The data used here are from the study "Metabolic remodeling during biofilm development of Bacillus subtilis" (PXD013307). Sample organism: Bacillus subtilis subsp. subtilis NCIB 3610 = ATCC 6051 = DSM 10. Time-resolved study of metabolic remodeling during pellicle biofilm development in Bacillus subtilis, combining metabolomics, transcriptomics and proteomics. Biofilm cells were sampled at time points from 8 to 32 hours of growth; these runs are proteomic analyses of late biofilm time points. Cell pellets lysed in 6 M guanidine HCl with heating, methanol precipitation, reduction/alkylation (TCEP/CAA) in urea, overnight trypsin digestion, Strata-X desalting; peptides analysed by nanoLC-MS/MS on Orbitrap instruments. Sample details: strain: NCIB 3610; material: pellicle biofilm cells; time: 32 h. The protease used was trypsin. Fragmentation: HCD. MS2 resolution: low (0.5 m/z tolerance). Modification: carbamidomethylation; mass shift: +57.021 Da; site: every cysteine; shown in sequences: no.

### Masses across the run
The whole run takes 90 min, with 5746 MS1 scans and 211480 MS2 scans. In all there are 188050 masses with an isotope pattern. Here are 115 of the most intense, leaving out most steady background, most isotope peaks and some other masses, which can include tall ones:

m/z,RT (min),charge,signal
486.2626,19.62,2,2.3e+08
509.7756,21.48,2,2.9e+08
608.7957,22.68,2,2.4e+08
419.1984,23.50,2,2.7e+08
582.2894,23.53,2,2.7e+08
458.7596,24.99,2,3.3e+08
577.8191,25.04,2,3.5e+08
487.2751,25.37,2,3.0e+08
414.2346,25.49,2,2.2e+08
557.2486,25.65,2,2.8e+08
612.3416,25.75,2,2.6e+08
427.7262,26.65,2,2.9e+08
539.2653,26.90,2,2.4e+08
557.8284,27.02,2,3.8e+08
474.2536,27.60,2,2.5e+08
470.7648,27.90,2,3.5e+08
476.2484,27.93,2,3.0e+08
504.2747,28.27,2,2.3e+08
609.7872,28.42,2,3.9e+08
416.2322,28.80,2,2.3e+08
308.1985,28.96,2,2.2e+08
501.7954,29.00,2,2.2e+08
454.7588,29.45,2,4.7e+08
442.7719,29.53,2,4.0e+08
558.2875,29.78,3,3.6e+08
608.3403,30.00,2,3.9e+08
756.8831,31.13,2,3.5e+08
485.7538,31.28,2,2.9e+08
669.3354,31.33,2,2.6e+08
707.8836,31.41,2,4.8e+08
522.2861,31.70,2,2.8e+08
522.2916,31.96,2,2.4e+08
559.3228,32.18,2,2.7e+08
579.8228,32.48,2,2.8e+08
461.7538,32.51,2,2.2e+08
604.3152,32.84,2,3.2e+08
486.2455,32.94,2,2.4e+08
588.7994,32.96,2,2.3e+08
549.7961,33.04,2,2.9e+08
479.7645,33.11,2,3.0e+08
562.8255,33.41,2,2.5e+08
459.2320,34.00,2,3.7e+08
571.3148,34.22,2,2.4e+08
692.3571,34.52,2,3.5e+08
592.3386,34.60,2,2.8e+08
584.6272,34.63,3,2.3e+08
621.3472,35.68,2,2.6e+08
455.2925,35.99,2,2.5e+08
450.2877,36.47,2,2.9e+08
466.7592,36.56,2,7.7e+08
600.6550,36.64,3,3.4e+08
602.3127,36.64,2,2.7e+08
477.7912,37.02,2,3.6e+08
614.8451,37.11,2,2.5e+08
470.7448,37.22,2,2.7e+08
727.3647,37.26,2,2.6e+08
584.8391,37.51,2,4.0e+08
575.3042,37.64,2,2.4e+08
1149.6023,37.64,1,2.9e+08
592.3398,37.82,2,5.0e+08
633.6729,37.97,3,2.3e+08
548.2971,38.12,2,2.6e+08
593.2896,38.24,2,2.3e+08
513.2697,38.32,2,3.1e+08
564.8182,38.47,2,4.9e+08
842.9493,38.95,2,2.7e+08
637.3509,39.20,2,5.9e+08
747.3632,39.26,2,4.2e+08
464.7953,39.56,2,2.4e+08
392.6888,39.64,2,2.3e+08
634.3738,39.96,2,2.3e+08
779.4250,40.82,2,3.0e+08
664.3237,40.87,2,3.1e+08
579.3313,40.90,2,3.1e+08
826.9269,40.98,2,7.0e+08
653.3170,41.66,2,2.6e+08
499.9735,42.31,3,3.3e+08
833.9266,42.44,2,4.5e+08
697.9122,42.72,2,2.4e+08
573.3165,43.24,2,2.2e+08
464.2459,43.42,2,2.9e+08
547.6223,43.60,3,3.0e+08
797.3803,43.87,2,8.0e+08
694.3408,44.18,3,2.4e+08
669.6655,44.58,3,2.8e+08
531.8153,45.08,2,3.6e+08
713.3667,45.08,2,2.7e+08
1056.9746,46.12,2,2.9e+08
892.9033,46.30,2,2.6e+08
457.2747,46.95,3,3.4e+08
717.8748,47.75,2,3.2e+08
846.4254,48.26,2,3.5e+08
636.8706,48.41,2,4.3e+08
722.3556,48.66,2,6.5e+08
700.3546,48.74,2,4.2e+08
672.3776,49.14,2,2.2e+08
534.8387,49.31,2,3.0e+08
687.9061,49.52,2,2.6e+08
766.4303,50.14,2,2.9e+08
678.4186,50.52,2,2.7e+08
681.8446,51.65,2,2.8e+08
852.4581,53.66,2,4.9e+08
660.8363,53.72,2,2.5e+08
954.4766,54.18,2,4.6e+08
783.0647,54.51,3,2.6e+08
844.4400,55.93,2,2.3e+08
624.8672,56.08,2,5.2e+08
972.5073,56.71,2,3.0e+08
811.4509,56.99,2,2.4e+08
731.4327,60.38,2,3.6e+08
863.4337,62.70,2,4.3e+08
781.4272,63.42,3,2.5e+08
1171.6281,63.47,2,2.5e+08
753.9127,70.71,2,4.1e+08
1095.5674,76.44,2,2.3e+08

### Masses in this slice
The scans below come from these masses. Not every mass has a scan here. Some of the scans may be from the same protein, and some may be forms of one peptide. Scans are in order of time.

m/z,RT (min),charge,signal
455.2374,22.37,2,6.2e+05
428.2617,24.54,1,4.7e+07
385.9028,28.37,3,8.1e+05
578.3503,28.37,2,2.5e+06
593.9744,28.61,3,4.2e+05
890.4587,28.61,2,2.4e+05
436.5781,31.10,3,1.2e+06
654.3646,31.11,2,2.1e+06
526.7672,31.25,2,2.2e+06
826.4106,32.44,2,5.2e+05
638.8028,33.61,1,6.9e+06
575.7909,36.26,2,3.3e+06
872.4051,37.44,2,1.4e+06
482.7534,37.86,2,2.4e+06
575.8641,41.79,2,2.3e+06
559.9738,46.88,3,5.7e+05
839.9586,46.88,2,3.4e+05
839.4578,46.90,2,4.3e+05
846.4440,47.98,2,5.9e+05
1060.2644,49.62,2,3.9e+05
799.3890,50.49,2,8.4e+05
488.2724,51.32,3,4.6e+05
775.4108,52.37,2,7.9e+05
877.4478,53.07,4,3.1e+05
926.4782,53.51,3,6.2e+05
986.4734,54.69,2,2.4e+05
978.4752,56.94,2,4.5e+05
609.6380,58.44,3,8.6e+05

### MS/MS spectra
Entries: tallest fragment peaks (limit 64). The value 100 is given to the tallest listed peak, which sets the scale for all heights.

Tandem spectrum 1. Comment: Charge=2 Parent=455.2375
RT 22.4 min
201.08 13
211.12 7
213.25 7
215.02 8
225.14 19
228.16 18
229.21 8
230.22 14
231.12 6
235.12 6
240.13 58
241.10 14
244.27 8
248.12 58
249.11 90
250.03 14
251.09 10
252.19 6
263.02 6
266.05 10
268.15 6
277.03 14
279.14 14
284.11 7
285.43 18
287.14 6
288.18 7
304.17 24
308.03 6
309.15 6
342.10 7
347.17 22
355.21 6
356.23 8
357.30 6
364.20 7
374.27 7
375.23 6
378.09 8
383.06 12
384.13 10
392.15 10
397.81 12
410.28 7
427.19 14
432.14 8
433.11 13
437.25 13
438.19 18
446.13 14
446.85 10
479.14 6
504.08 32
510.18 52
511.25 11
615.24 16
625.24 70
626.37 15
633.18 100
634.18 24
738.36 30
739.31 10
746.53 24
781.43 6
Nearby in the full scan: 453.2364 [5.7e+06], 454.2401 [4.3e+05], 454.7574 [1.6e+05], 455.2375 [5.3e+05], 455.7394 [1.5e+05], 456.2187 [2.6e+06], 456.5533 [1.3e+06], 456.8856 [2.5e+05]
Identified fragments:
  248.12 y2 +TK
  347.17 y3 +V
  510.18 y4 +Y
  625.24 y5 +D
  738.36 y6 +I
  268.15 b3-NH3
  383.06 b4-NH3
  446.13 p-H2O 2+
  511.25 y4 iso1
  626.37 y5 iso1
  739.31 y6 iso1
Best candidate: GNIDYVTK 0.90
From: Putative thiamine pyrophosphate-containing protein YdaP (ydaP, P96591)

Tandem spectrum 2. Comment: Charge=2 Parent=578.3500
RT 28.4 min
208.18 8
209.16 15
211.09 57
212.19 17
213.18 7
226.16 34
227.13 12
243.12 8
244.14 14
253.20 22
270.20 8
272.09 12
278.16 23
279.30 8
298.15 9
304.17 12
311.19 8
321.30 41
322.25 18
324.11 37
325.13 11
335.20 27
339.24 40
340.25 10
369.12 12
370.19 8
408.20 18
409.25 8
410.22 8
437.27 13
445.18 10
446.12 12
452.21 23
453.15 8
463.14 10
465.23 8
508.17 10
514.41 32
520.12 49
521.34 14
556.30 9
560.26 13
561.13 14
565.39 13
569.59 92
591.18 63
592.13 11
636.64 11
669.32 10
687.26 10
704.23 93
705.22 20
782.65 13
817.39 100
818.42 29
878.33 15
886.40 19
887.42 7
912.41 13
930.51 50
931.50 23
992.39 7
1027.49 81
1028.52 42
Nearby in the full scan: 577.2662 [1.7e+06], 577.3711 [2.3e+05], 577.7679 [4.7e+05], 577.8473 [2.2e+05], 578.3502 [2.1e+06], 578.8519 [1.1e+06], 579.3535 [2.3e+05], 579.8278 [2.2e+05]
Identified fragments:
  278.16 y2 +MK
  335.20 y3 +G
  463.14 y4 +Q
  520.12 y5 +G
  591.18 y6 +A
  704.23 y7 +L
  817.39 y8 +I
  930.51 y9 +I
  1027.49 y10 +P
  514.41 y10 2+
  226.16 b2 +KP
  339.24 b3 +I
  452.21 b4 +I
  565.39 b5 +L
  878.33 b9
  445.18 y4-H2O
  446.12 y4-NH3
  687.26 y7-NH3
  208.18 b2-H2O
  209.16 b2-NH3
  321.30 b3-H2O
  992.39 b10-NH3
  311.19 a3
  569.59 p-H2O 2+
  453.15 b4 iso1
  592.13 y6 iso1
  705.22 y7 iso1
  818.42 y8 iso1
  931.50 y9 iso1
  1028.52 y10 iso1
Best candidate: KPIILAGQGMK 0.99
From: Putative thiamine pyrophosphate-containing protein YdaP (ydaP, P96591)

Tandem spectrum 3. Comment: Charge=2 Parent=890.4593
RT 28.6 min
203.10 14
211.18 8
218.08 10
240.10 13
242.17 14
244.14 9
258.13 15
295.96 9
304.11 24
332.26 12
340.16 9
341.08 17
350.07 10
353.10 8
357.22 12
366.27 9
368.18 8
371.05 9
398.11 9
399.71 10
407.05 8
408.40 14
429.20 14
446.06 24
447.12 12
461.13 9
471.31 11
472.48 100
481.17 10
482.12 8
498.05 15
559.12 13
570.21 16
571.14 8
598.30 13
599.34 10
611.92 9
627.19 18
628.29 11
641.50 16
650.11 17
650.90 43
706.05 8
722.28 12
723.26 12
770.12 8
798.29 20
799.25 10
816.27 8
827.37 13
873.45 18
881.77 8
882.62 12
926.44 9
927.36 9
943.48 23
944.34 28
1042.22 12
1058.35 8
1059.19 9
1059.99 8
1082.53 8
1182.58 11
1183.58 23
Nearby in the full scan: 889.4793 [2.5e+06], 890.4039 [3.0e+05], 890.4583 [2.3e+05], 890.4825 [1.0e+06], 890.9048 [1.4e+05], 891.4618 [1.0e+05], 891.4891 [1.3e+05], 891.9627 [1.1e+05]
Identified fragments:
  218.08 y2 +AK
  332.26 y3 +N
  446.06 y4 +N
  559.12 y5 +I
  722.28 y6 +Y
  461.13 y8 2+ +AQ
  1182.58 y10 +TC
  641.50 y11 2+ +V
  258.13 b2 +KE
  598.30 b5 +QLV
  1058.35 b9
  429.20 y4-NH3
  240.10 b2-H2O
  368.18 b3-H2O
  481.17 b4-H2O
  471.31 a4
  570.21 a5
Best candidate: KEQLVTCAQYINNAK 0.99
From: Putative thiamine pyrophosphate-containing protein YdaP (ydaP, P96591)

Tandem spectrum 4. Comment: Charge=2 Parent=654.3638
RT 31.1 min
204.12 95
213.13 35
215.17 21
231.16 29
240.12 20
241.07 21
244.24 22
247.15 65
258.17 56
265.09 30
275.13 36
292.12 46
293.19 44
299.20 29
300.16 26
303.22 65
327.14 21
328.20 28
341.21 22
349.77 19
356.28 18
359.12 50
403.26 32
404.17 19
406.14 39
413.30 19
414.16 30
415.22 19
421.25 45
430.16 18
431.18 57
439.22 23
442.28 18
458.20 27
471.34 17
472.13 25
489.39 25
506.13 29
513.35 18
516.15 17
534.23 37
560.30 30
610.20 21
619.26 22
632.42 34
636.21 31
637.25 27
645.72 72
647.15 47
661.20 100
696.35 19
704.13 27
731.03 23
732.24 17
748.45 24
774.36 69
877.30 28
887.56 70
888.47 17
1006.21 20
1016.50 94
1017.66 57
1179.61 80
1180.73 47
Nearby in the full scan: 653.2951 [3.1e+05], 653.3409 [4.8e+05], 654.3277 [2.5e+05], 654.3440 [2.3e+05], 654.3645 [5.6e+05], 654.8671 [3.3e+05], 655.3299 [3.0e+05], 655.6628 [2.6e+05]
Identified fragments:
  204.12 y2 +GK
  303.22 y3 +V
  431.18 y4 +Q
  560.30 y5 +E
  661.20 y6 +T
  774.36 y7 +L
  887.56 y8 +L
  1016.50 y9 +E
  1179.61 y10 +Y
  292.12 b2 +KY
  421.25 b3 +E
  534.23 b4 +L
  748.45 b6 +LT
  877.30 b7 +E
  439.22 b7 2+
  413.30 y4-H2O
  414.16 y4-NH3
  275.13 b2-NH3
  516.15 b4-H2O
  888.47 y8 iso1
  1017.66 y9 iso1
  1180.73 y10 iso1
Best candidate: KYELLTEQVGK 0.99
From: Pyrroline-5-carboxylate reductase 3 (proG, Q00777)

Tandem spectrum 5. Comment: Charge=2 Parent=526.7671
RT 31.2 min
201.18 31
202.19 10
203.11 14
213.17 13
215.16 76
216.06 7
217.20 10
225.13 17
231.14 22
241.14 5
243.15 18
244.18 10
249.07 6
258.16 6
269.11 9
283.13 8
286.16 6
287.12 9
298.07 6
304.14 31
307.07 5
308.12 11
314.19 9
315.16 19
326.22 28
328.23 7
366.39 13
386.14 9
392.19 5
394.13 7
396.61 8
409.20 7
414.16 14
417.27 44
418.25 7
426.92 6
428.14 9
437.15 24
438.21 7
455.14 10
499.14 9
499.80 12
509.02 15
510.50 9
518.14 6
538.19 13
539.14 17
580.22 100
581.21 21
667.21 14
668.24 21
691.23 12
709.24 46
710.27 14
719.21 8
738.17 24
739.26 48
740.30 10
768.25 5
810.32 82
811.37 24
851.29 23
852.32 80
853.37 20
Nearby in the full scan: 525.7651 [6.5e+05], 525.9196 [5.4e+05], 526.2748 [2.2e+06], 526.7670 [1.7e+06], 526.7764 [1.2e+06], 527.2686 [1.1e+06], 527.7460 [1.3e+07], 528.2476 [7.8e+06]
Identified fragments:
  304.14 y2 +ER
  417.27 y3 +I
  580.22 y4 +Y
  709.24 y5 +E
  810.32 y6 +T
  243.15 b2 +EL
  286.16 y2-H2O
  287.12 y2-NH3
  225.13 b2-H2O
  326.22 b3-H2O
  455.14 b4-H2O
  215.16 a2
  418.25 y3 iso1
  581.21 y4 iso1
  710.27 y5 iso1
  811.37 y6 iso1
Best candidate: ELTEYIER 0.95
From: Putative thiamine pyrophosphate-containing protein YdaP (ydaP, P96591)

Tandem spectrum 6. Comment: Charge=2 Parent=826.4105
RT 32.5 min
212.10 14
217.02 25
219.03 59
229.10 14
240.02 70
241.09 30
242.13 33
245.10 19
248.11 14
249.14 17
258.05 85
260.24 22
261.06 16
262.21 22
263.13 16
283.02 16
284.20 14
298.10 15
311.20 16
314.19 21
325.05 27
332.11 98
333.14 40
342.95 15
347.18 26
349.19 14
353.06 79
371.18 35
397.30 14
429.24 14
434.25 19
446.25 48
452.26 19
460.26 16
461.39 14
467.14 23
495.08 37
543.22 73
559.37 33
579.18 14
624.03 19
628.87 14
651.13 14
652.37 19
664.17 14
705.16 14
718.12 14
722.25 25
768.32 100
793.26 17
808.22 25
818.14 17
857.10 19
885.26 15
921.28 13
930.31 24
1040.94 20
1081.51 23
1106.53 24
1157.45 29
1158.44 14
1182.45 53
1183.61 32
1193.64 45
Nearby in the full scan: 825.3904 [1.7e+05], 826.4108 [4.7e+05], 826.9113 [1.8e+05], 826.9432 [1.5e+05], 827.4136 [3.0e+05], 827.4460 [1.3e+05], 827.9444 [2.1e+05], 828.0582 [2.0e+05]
Against scan 3, the neutral mass is about 128.10 Da lighter. Shared peaks include scan 3's y3, y4, y5, y6 and y10. Moved by the same mass: scan 3's b9 to 930.31 (b8 here).
Identified fragments:
  332.11 y3 +NAK
  446.25 y4 +N
  559.37 y5 +I
  722.25 y6 +Y
  921.28 y8 +AQ
  1081.51 y9 +C
  1182.45 y10 +T
  258.05 b2 +EQ
  371.18 b3 +L
  930.31 b8
  314.19 y3-H2O
  429.24 y4-NH3
  240.02 b2-H2O
  353.06 b3-H2O
  452.26 b4-H2O
  342.95 a3
  543.22 a5
  1183.61 y10 iso1
Best candidate: EQLVTCAQYINNAK 0.99
From: Putative thiamine pyrophosphate-containing protein YdaP (ydaP, P96591)

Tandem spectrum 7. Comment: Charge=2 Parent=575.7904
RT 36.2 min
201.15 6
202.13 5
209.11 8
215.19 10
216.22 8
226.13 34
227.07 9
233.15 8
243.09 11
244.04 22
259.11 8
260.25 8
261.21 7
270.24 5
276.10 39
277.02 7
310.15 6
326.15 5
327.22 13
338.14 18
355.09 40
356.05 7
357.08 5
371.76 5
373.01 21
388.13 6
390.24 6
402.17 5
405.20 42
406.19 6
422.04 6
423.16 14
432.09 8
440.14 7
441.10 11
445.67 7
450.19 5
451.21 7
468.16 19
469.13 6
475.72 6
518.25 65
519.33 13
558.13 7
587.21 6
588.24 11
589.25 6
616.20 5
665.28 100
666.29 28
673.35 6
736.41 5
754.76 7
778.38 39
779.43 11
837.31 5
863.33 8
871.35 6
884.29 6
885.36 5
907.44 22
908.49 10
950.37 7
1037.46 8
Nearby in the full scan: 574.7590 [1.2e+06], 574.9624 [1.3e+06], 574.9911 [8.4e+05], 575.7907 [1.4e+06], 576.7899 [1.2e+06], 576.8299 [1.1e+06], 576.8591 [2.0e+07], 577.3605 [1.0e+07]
Identified fragments:
  276.10 y2 +TR
  405.20 y3 +E
  518.25 y4 +I
  665.28 y5 +F
  778.38 y6 +L
  907.44 y7 +E
  244.04 b2 +EN
  373.01 b3 +E
  259.11 y2-NH3
  388.13 y3-NH3
  226.13 b2-H2O
  355.09 b3-H2O
  468.16 b4-H2O
  616.20 b5-NH3
  406.19 y3 iso1
  519.33 y4 iso1
  666.29 y5 iso1
  779.43 y6 iso1
  908.49 y7 iso1
Best candidate: ENELFIETR 0.99
From: Pyrroline-5-carboxylate reductase 3 (proG, Q00777)

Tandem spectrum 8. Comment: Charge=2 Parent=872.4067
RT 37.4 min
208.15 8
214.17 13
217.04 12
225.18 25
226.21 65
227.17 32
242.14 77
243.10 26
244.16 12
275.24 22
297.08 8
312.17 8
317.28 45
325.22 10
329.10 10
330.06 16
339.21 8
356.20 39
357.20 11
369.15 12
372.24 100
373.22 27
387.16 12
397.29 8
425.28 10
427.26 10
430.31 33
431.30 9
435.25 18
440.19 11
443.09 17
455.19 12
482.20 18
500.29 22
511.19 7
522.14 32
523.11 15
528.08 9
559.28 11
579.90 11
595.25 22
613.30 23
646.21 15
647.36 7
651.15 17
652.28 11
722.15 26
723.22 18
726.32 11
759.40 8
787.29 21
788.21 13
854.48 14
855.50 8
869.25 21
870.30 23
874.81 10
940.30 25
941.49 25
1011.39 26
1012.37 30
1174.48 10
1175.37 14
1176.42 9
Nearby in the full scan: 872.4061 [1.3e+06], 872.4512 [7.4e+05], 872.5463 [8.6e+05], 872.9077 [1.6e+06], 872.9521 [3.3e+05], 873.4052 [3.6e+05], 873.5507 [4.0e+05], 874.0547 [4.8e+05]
Identified fragments:
  275.24 y3 +GAK
  522.14 y5 +SC
  651.15 y6 +E
  722.15 y7 +A
  869.25 y8 +F
  940.30 y9 +A
  1011.39 y10 +A
  1174.48 y11 +Y
  242.14 b2 +LQ
  356.20 b3 +N
  455.19 b4 +V
  225.18 b2-NH3
  339.21 b3-NH3
  787.29 b7-NH3
  214.17 a2
  427.26 a4
  435.25 y4 or y8 2+
  357.20 b3 iso1
  523.11 y5 iso1
  788.21 b7-NH3 iso1
Best candidate: LQNVDYAAFAESCGAK 0.99
From: Putative thiamine pyrophosphate-containing protein YdaP (ydaP, P96591)

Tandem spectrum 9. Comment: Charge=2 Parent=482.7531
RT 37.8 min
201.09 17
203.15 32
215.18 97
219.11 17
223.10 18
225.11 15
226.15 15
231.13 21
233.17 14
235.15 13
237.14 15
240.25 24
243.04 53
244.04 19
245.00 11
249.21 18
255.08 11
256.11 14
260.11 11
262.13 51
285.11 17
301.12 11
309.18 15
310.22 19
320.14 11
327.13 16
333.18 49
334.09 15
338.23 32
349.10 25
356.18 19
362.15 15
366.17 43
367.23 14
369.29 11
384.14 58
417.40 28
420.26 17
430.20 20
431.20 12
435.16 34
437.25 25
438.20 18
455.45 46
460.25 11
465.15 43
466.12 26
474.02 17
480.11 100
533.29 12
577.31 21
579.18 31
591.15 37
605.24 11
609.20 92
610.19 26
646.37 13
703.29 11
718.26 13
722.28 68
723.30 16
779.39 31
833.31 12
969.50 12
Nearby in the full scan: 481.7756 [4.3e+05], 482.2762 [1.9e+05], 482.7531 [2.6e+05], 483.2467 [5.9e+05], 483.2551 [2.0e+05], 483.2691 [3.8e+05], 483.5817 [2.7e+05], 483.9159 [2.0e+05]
Identified fragments:
  262.13 y2 +DK
  333.18 y3 +A
  480.11 y4 +F
  609.20 y5 +E
  722.28 y6 +L
  243.04 b2 +EL
  356.18 b3 +L
  703.29 b6 +EFA
  225.11 b2-H2O
  215.18 a2
  610.19 y5 iso1
  723.30 y6 iso1
Best candidate: ELLEFADK 0.99
From: Putative thiamine pyrophosphate-containing protein YdaP (ydaP, P96591)

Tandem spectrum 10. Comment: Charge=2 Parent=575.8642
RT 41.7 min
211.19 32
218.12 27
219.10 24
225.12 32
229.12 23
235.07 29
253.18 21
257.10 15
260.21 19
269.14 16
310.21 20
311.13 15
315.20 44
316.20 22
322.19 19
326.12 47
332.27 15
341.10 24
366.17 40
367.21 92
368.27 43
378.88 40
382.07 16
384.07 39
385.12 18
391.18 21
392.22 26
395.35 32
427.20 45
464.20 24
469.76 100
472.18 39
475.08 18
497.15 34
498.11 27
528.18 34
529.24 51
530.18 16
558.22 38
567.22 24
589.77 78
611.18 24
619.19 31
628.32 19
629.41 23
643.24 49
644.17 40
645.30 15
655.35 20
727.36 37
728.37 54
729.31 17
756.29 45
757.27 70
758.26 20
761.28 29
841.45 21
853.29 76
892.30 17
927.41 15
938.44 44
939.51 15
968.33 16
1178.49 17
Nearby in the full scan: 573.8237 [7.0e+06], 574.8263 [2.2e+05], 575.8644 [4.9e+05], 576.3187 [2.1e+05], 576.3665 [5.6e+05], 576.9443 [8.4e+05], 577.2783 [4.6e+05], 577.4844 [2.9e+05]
Identified fragments:
  218.12 y2 +AK
  315.20 y3 +P
  529.24 y5 +TL
  628.32 y6 +V
  727.36 y7 +V
  530.18 y5 iso1
Best candidate: AAAPIVVTLPAK 0.90
From: Putative thiamine pyrophosphate-containing protein YdaP (ydaP, P96591)

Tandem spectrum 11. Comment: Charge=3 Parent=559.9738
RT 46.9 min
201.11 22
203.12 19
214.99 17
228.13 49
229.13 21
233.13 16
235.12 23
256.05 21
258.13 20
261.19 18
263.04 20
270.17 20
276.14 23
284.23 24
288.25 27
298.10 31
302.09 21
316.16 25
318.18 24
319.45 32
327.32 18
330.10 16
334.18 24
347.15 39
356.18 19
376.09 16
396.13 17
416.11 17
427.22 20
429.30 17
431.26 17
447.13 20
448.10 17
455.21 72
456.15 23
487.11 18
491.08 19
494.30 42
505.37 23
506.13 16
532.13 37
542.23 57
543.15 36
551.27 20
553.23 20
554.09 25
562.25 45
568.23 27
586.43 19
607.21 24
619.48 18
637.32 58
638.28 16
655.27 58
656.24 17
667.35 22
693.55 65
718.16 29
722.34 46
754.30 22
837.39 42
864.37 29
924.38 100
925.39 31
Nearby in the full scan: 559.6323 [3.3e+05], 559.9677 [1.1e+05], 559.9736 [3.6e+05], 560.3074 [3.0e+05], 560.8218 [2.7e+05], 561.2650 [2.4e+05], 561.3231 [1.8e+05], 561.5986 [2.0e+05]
Identified fragments:
  276.14 y2 +EK
  347.15 y3 +A
  494.30 y4 +F
  607.21 y5 +L
  722.34 y6 +D
  837.39 y7 +D
  924.38 y8 +S
  356.18 b4
  455.21 b5 +V
  228.13 b5 2+
  655.27 b7 +LS
  258.13 y2-H2O
  330.10 y3-NH3
  551.27 b6-NH3
  637.32 b7-H2O
  427.22 a5
  554.09 p-H2O 3+
  456.15 b5 iso1
  638.28 b7-H2O iso1
  656.24 b7 iso1
  925.39 y8 iso1
Best candidate: KGVAVLSVSDDLFAEK 0.99
From: Putative thiamine pyrophosphate-containing protein YdaP (ydaP, P96591)

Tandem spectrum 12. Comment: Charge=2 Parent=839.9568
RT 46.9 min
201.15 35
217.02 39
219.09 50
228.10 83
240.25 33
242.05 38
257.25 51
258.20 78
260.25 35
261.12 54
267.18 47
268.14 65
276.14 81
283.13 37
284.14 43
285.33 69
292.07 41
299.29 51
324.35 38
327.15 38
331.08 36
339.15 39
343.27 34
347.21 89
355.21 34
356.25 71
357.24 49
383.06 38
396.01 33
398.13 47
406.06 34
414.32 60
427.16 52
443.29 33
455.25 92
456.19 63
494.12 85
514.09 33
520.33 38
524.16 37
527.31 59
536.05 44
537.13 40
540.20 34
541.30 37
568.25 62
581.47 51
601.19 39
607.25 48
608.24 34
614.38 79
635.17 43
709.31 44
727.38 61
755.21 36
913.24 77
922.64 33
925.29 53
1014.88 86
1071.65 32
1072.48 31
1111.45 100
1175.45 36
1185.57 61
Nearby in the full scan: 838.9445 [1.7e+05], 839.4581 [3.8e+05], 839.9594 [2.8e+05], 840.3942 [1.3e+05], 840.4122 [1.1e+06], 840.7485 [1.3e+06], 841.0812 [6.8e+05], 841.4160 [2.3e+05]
Identified fragments:
  276.14 y2 +EK
  347.21 y3 +A
  494.12 y4 +F
  607.25 y5 +L
  356.25 b4
  455.25 b5 +V
  1071.65 b11
  267.18 b3-H2O
  268.14 b3-NH3
  339.15 b4-NH3
  257.25 a3
Best candidate: KGVAVLSVSDDLFAEK selected as M+1 0.99
From: Putative thiamine pyrophosphate-containing protein YdaP (ydaP, P96591)

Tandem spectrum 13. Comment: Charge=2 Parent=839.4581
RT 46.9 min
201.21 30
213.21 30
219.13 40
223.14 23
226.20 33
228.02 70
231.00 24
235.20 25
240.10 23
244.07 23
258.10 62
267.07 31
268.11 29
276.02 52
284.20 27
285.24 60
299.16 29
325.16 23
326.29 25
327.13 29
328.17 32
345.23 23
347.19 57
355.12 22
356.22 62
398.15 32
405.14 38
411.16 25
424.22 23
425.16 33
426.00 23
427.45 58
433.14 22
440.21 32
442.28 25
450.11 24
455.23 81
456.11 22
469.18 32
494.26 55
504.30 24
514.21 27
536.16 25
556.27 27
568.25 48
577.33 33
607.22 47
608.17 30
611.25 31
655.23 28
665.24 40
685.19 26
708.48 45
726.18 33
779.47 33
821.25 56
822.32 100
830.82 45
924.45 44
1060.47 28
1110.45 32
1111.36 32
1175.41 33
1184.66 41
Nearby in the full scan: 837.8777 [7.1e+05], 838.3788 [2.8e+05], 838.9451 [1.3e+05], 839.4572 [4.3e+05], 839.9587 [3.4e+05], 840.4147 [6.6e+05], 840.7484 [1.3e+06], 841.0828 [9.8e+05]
The same neutral mass as scan 11, in a different charge state and at about the same time. Shared peaks include scan 11's b4, b5, y2, y3, y4, y5 and y8.
Identified fragments:
  276.02 y2 +EK
  347.19 y3 +A
  494.26 y4 +F
  607.22 y5 +L
  924.45 y8 +SDD
  1110.45 y10 +SV
  285.24 b3 +KGV
  356.22 b4 +A
  455.23 b5 +V
  568.25 b6 +L
  1184.66 b12
  830.82 p-H2O 2+
  456.11 b5 iso1
Best candidate: KGVAVLSVSDDLFAEK 0.99
From: Putative thiamine pyrophosphate-containing protein YdaP (ydaP, P96591)

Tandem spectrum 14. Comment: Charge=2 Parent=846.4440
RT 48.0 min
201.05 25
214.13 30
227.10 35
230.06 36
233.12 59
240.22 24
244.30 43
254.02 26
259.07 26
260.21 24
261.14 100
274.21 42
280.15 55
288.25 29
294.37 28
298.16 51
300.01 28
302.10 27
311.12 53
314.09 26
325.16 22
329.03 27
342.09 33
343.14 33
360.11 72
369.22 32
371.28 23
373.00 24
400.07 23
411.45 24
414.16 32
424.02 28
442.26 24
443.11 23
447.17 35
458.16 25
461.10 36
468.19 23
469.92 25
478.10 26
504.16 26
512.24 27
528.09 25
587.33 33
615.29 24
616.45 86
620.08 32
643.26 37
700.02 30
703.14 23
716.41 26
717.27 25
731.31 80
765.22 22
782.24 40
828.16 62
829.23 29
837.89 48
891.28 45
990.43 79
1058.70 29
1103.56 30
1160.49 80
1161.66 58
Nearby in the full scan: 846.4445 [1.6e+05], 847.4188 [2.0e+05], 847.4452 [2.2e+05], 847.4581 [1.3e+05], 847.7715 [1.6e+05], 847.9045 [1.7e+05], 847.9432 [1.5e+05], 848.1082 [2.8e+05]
Identified fragments:
  288.25 y2 +LR
  458.16 y4 +LG
  731.31 y7 +DSA
  891.28 y8 +C
  990.43 y9 +V
  1103.56 y10 +L
  1160.49 y11 +G
  716.41 y14 2+ +VTA
  261.14 b2 +YP
  360.11 b3 +V
  461.10 b4 +T
  512.24 y5-NH3
  342.09 b3-H2O
  233.12 a2
  504.16 a5
  616.45 y6 or y12 2+
  1161.66 y11 iso1
Best candidate: YPVTAGLVCDSALGLR 0.99
From: Putative thiamine pyrophosphate-containing protein YdaP (ydaP, P96591)

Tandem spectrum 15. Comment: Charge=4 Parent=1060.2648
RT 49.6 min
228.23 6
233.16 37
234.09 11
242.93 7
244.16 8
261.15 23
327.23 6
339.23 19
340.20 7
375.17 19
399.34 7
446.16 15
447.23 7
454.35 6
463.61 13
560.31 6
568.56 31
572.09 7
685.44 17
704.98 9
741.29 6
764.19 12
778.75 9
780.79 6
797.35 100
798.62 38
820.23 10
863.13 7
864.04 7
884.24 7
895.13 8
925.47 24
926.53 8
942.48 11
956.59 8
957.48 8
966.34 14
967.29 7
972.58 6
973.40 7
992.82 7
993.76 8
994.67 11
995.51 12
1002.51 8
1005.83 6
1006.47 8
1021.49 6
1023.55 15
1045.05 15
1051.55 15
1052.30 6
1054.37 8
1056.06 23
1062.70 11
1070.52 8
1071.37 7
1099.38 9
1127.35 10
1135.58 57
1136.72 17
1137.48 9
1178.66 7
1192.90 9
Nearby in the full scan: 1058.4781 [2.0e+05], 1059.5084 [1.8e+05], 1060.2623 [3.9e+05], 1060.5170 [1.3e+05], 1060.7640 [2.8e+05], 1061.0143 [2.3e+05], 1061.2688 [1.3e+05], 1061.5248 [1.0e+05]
Identified fragments:
  797.35 y7
  399.34 y7 2+
  925.47 y8 +K
  1135.58 y10 +PL
  568.56 y10 2+
  704.98 y13 2+ +ATT
  942.48 y17 2+
  1006.47 y18 2+ +K
  1070.52 y19 2+ +E
  1127.35 y20 2+ +I
  1002.51 y25 3+
  261.15 b2 +FL
  375.17 b3 +N
  446.16 b4 +A
  973.40 b8
  685.44 b11 2+ +MQH
  778.75 b12 2+ +W
  992.82 b15 2+ +WNE
  327.23 y3-H2O
  1021.49 y9-NH3
  233.16 a2
  926.53 y8 iso1
  1136.72 y10 iso1
Best candidate: FLNACTEHMQHWWNEIEKDETEATTPLKPQQVVAR selected as M+1 0.95
From: Putative thiamine pyrophosphate-containing protein YdaP (ydaP, P96591)

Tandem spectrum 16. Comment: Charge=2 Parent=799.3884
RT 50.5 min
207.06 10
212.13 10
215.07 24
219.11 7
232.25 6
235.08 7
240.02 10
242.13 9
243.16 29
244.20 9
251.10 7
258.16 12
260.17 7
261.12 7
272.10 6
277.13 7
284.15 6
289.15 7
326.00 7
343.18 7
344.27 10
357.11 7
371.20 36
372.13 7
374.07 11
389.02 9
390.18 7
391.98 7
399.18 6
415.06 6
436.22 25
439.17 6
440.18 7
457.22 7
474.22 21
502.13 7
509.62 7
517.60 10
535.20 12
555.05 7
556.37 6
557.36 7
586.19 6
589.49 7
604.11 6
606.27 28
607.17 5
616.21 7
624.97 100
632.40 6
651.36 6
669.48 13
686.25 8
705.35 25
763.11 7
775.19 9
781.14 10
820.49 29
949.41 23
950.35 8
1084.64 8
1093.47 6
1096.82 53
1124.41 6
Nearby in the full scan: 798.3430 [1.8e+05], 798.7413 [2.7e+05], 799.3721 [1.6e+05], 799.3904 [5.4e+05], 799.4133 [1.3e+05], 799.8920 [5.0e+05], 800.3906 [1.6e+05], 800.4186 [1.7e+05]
Identified fragments:
  289.15 y2 +NR
  436.22 y3 +F
  535.20 y4 +V
  606.27 y5 +A
  705.35 y6 +V
  820.49 y7 +D
  949.41 y8 +E
  1096.82 y9 +F
  243.16 b2 +LE
  371.20 b3 +Q
  502.13 b4 +M
  272.10 y2-NH3
  669.48 y11-H2O 2+
  632.40 b5-NH3
  215.07 a2
  343.18 a3
  474.22 a4
  372.13 b3 iso1
  607.17 y5 iso1
  950.35 y8 iso1
Best candidate: LEQMFEDVAVFNR 0.99
From: Putative thiamine pyrophosphate-containing protein YdaP (ydaP, P96591)

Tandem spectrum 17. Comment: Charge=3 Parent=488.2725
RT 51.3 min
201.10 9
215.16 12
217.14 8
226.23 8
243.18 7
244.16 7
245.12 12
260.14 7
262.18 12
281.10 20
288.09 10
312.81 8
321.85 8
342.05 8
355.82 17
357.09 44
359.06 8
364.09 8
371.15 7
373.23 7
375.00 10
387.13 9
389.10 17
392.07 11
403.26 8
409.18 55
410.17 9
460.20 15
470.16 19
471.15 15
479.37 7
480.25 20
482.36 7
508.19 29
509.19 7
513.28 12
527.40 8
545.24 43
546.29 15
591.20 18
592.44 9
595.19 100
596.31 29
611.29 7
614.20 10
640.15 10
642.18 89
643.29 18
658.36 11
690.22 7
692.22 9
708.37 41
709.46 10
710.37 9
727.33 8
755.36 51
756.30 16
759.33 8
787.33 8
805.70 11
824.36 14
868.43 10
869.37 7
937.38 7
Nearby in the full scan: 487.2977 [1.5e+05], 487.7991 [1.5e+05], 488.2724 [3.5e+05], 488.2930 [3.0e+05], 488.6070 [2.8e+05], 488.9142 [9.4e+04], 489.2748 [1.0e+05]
Identified fragments:
  262.18 y2 +SR
  409.18 y3 +F
  508.19 y4 +V
  595.19 y5 +S
  708.37 y6 +L
  513.28 b4
  642.18 b5 +E
  321.85 b5 2+
  755.36 b6 +L
  868.43 b7 +L
  245.12 y2-NH3
  937.38 b8-H2O
  371.15 a3
  482.36 p-H2O 3+
  410.17 y3 iso1
  509.19 y4 iso1
  596.31 y5 iso1
  643.29 b5 iso1
  709.46 y6 iso1
  756.30 b6 iso1
  869.37 b7 iso1
Best candidate: ERLNELLSVFSR 0.99
From: Pyrroline-5-carboxylate reductase 3 (proG, Q00777)

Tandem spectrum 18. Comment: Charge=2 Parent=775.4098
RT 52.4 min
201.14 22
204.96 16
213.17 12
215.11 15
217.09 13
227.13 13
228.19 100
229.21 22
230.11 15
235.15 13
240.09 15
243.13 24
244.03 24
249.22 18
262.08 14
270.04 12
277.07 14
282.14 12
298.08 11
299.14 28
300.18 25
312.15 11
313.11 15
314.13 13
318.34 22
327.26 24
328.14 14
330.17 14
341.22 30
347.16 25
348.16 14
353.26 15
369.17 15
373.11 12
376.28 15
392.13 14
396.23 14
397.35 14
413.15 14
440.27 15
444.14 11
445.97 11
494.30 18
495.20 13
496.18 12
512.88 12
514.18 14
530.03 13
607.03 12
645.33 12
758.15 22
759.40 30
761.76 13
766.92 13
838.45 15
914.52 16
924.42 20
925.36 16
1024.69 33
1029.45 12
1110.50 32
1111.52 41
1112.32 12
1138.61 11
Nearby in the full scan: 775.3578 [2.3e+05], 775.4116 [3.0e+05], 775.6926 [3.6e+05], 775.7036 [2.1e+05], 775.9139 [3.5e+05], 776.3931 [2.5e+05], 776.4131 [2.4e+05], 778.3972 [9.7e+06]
Relative to scan 11, the neutral mass is about 128.09 Da lighter. Recurring here: that scan's y3, y4 and y8. Shifted by that mass: scan 11's b4 to 228.19 (b3 here), b5 to 327.26 (b4 here).
Identified fragments:
  347.16 y3 +AEK
  494.30 y4 +F
  924.42 y8
  1110.50 y10 +SV
  228.19 b3 +GVA
  327.26 b4 +V
  440.27 b5 +L
  330.17 y3-NH3
  299.14 a4
Best candidate: GVAVLSVSDDLFAEK 0.99
From: Putative thiamine pyrophosphate-containing protein YdaP (ydaP, P96591)

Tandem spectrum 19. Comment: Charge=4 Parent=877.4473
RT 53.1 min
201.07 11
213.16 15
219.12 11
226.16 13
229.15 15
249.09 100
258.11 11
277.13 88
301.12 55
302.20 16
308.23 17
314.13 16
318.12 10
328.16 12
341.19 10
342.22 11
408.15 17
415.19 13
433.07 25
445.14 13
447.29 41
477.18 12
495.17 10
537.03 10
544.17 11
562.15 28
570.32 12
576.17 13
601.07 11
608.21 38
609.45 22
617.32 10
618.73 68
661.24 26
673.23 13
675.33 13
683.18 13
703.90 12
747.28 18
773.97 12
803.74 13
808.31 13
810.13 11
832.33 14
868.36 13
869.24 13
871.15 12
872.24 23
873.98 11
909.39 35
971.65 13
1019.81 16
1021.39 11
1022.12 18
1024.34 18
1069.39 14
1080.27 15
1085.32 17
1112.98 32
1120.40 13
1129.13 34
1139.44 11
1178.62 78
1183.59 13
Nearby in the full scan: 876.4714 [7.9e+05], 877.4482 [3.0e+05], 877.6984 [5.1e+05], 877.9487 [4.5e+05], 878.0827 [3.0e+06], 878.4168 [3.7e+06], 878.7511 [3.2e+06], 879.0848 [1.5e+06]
Identified fragments:
  301.12 y3 +PGK
  608.21 y6 +PPL
  832.33 y16 2+
  201.07 b2 +AE
  810.13 b15 2+
  873.98 b16 2+ +Q
  415.19 a4 or b8 2+
  1021.39 y10 or b19 2+
Best candidate: AEELAPAFHEALHSDQPVVVDVMIGNEPPLPGK 0.90
From: Putative thiamine pyrophosphate-containing protein YdaP (ydaP, P96591)

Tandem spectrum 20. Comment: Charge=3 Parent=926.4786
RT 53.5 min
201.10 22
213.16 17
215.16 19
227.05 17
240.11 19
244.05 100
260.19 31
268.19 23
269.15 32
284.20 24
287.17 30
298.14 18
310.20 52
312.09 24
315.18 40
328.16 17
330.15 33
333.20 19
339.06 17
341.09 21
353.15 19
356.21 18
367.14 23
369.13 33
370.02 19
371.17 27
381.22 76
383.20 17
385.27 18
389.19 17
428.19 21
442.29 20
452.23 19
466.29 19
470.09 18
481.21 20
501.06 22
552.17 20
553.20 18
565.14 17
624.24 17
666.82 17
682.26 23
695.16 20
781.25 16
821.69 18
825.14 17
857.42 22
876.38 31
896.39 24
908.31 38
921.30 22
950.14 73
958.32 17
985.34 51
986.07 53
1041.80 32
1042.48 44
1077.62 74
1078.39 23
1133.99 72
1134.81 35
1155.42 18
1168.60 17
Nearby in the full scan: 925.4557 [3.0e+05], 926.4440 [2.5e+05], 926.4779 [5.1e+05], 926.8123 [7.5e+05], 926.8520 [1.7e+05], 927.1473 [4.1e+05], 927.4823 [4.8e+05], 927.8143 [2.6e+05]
Identified fragments:
  260.19 y2 +IK
  389.19 y3 +E
  1155.42 y9
  857.42 y15 2+
  950.14 y17 2+ +GQ
  985.34 y18 2+ +A
  1042.48 y19 2+ +I
  1077.62 y20 2+ +A
  1133.99 y21 2+ +L
  244.05 b3 +ADG
  315.18 b4 +A
  624.24 b7 +PVL
  371.17 y3-H2O
  695.16 y19 3+ or b8
Best candidate: ADGAPVLAIAGQVSSGEVGRDYFQEIK 0.90
From: Putative thiamine pyrophosphate-containing protein YdaP (ydaP, P96591)

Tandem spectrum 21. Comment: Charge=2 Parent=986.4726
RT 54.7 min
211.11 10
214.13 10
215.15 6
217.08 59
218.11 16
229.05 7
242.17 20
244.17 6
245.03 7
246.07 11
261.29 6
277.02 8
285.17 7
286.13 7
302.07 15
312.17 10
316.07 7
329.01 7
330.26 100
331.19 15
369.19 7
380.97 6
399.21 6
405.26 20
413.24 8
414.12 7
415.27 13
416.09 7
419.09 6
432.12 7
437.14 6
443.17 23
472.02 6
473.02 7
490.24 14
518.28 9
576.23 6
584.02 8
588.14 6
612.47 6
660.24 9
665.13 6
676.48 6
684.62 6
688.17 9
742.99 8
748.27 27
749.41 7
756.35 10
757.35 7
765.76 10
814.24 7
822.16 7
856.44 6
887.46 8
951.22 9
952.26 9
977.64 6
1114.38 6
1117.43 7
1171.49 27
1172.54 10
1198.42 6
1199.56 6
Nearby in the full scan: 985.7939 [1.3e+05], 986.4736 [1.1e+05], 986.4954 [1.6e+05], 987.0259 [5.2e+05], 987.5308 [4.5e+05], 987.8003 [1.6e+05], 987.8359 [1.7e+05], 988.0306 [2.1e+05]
Identified fragments:
  246.07 y2 +AR
  490.24 y4 +MI
  676.48 y6 +AD
  951.22 y9 +GSM
  1114.38 y10 +Y
  1171.49 y11 +G
  277.02 b2 +M[+15.9949]E
  405.26 b3 +Q
  518.28 b4 +I
  688.17 b6 +GL
  229.05 y2-NH3
  588.14 y5-NH3
  660.24 a6
  1172.54 y11 iso1
Best candidate: M[+15.9949]EQIGLIGYGSMADMIAR 0.90
From: Pyrroline-5-carboxylate reductase 3 (proG, Q00777)

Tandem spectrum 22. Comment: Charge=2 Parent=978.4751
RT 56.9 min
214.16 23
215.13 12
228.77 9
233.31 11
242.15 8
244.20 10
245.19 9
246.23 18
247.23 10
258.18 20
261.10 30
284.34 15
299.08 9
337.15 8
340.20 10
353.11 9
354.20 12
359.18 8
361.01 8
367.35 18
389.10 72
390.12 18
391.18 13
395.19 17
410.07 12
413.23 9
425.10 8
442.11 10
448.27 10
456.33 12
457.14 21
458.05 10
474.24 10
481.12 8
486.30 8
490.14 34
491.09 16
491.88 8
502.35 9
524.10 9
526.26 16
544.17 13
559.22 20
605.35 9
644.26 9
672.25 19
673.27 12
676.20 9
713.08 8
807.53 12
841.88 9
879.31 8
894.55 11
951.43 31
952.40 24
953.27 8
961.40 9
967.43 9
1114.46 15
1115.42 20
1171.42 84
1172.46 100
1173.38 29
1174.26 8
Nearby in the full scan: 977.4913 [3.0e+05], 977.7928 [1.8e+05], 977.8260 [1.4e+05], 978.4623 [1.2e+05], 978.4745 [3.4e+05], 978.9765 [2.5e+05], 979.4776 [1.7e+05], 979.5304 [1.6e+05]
Relative to scan 21, the neutral mass is about 16.00 Da lighter. The peaks in common include scan 21's y2, y4, y6, y9, y10 and y11. Shifted by that mass: that scan's b2 to 261.10, b3 to 389.10, b6 to 672.25.
Identified fragments:
  246.23 y2 +AR
  359.18 y3 +I
  490.14 y4 +M
  605.35 y5 +D
  676.20 y6 +A
  951.43 y9 +GSM
  1114.46 y10 +Y
  1171.42 y11 +G
  261.10 b2 +ME
  389.10 b3 +Q
  559.22 b5 +IG
  672.25 b6 +L
  361.01 a3
  474.24 a4
  644.26 a6
  390.12 b3 iso1
Best candidate: MEQIGLIGYGSMADMIAR 0.99
From: Pyrroline-5-carboxylate reductase 3 (proG, Q00777)

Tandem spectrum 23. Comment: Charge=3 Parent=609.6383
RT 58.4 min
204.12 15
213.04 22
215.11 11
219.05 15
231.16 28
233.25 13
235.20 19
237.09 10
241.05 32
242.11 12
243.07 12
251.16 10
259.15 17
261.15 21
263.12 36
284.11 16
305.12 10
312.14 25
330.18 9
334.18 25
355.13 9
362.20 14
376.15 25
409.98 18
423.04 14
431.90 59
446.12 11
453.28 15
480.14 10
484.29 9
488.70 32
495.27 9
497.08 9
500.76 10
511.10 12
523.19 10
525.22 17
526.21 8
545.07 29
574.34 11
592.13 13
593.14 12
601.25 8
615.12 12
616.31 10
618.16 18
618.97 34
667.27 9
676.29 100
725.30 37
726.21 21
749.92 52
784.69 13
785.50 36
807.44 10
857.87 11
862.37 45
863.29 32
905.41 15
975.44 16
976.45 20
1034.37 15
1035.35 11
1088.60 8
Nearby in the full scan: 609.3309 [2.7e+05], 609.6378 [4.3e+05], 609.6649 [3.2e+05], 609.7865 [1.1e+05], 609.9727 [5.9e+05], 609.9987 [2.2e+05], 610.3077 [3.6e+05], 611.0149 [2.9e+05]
Identified fragments:
  204.12 y2 +GK
  305.12 y3 +T
  362.20 y4 +G
  525.22 y5 +Y
  263.12 y5 2+
  725.30 y7 +SL
  862.37 y8 +H
  431.90 y8 2+
  975.44 y9 +I
  488.70 y9 2+
  1088.60 y10 +L
  545.07 y10 2+
  618.16 y11 2+ +F
  676.29 y12 2+ +D
  259.15 b2 +EE
  330.18 b3 +A
  592.13 b5 +FD
  241.05 b2-H2O
  312.14 b3-H2O
  726.21 y7 iso1
  863.29 y8 iso1
Best candidate: EEAFDFLIHSLYGTGK 0.99
From: Pyrroline-5-carboxylate reductase 3 (proG, Q00777)

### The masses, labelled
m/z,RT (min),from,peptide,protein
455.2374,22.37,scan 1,GNIDYVTK,ydaP
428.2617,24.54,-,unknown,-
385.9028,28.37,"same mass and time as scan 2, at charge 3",KPIILAGQGMK,ydaP
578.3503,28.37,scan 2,KPIILAGQGMK,ydaP
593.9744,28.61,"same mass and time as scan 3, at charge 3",KEQLVTCAQYINNAK,ydaP
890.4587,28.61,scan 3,KEQLVTCAQYINNAK,ydaP
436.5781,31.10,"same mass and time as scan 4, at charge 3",KYELLTEQVGK,proG
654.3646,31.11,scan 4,KYELLTEQVGK,proG
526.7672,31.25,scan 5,ELTEYIER,ydaP
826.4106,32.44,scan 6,EQLVTCAQYINNAK,ydaP
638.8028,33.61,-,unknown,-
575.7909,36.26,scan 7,ENELFIETR,proG
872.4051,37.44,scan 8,LQNVDYAAFAESCGAK,ydaP
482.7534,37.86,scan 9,ELLEFADK,ydaP
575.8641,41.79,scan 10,AAAPIVVTLPAK,ydaP
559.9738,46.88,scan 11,KGVAVLSVSDDLFAEK,ydaP
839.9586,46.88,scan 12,KGVAVLSVSDDLFAEK selected as M+1,ydaP
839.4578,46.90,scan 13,KGVAVLSVSDDLFAEK,ydaP
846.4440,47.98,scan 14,YPVTAGLVCDSALGLR,ydaP
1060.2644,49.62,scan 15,FLNACTEHMQHWWNEIEKDETEATTPLKPQQVVAR selected as M+1,ydaP
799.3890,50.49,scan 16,LEQMFEDVAVFNR,ydaP
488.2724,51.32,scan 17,ERLNELLSVFSR,proG
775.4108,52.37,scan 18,GVAVLSVSDDLFAEK,ydaP
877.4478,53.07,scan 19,AEELAPAFHEALHSDQPVVVDVMIGNEPPLPGK,ydaP
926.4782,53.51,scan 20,ADGAPVLAIAGQVSSGEVGRDYFQEIK,ydaP
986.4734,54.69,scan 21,M[+15.9949]EQIGLIGYGSMADMIAR,proG
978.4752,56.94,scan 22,MEQIGLIGYGSMADMIAR,proG
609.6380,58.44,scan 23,EEAFDFLIHSLYGTGK,proG

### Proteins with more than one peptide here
- Scans 1, 2, 3, 5, 6, 8, 9, 10, 11, 12, 13, 14, 15, 16, 18, 19 and 20: 15 peptides of Putative thiamine pyrophosphate-containing protein YdaP (ydaP, P96591). These scans cover residues 92-131, 154-169, 190-215, 220-239, 304-327, 333-367, 476-499 and 506-538 of its 574 residues.
- Scans 4, 7, 17, 21, 22 and 23: 5 peptides of Pyrroline-5-carboxylate reductase 3 (proG, Q00777). These scans cover residues 1-18, 28-36, 143-154, 197-212 and 260-270 of its 272 residues.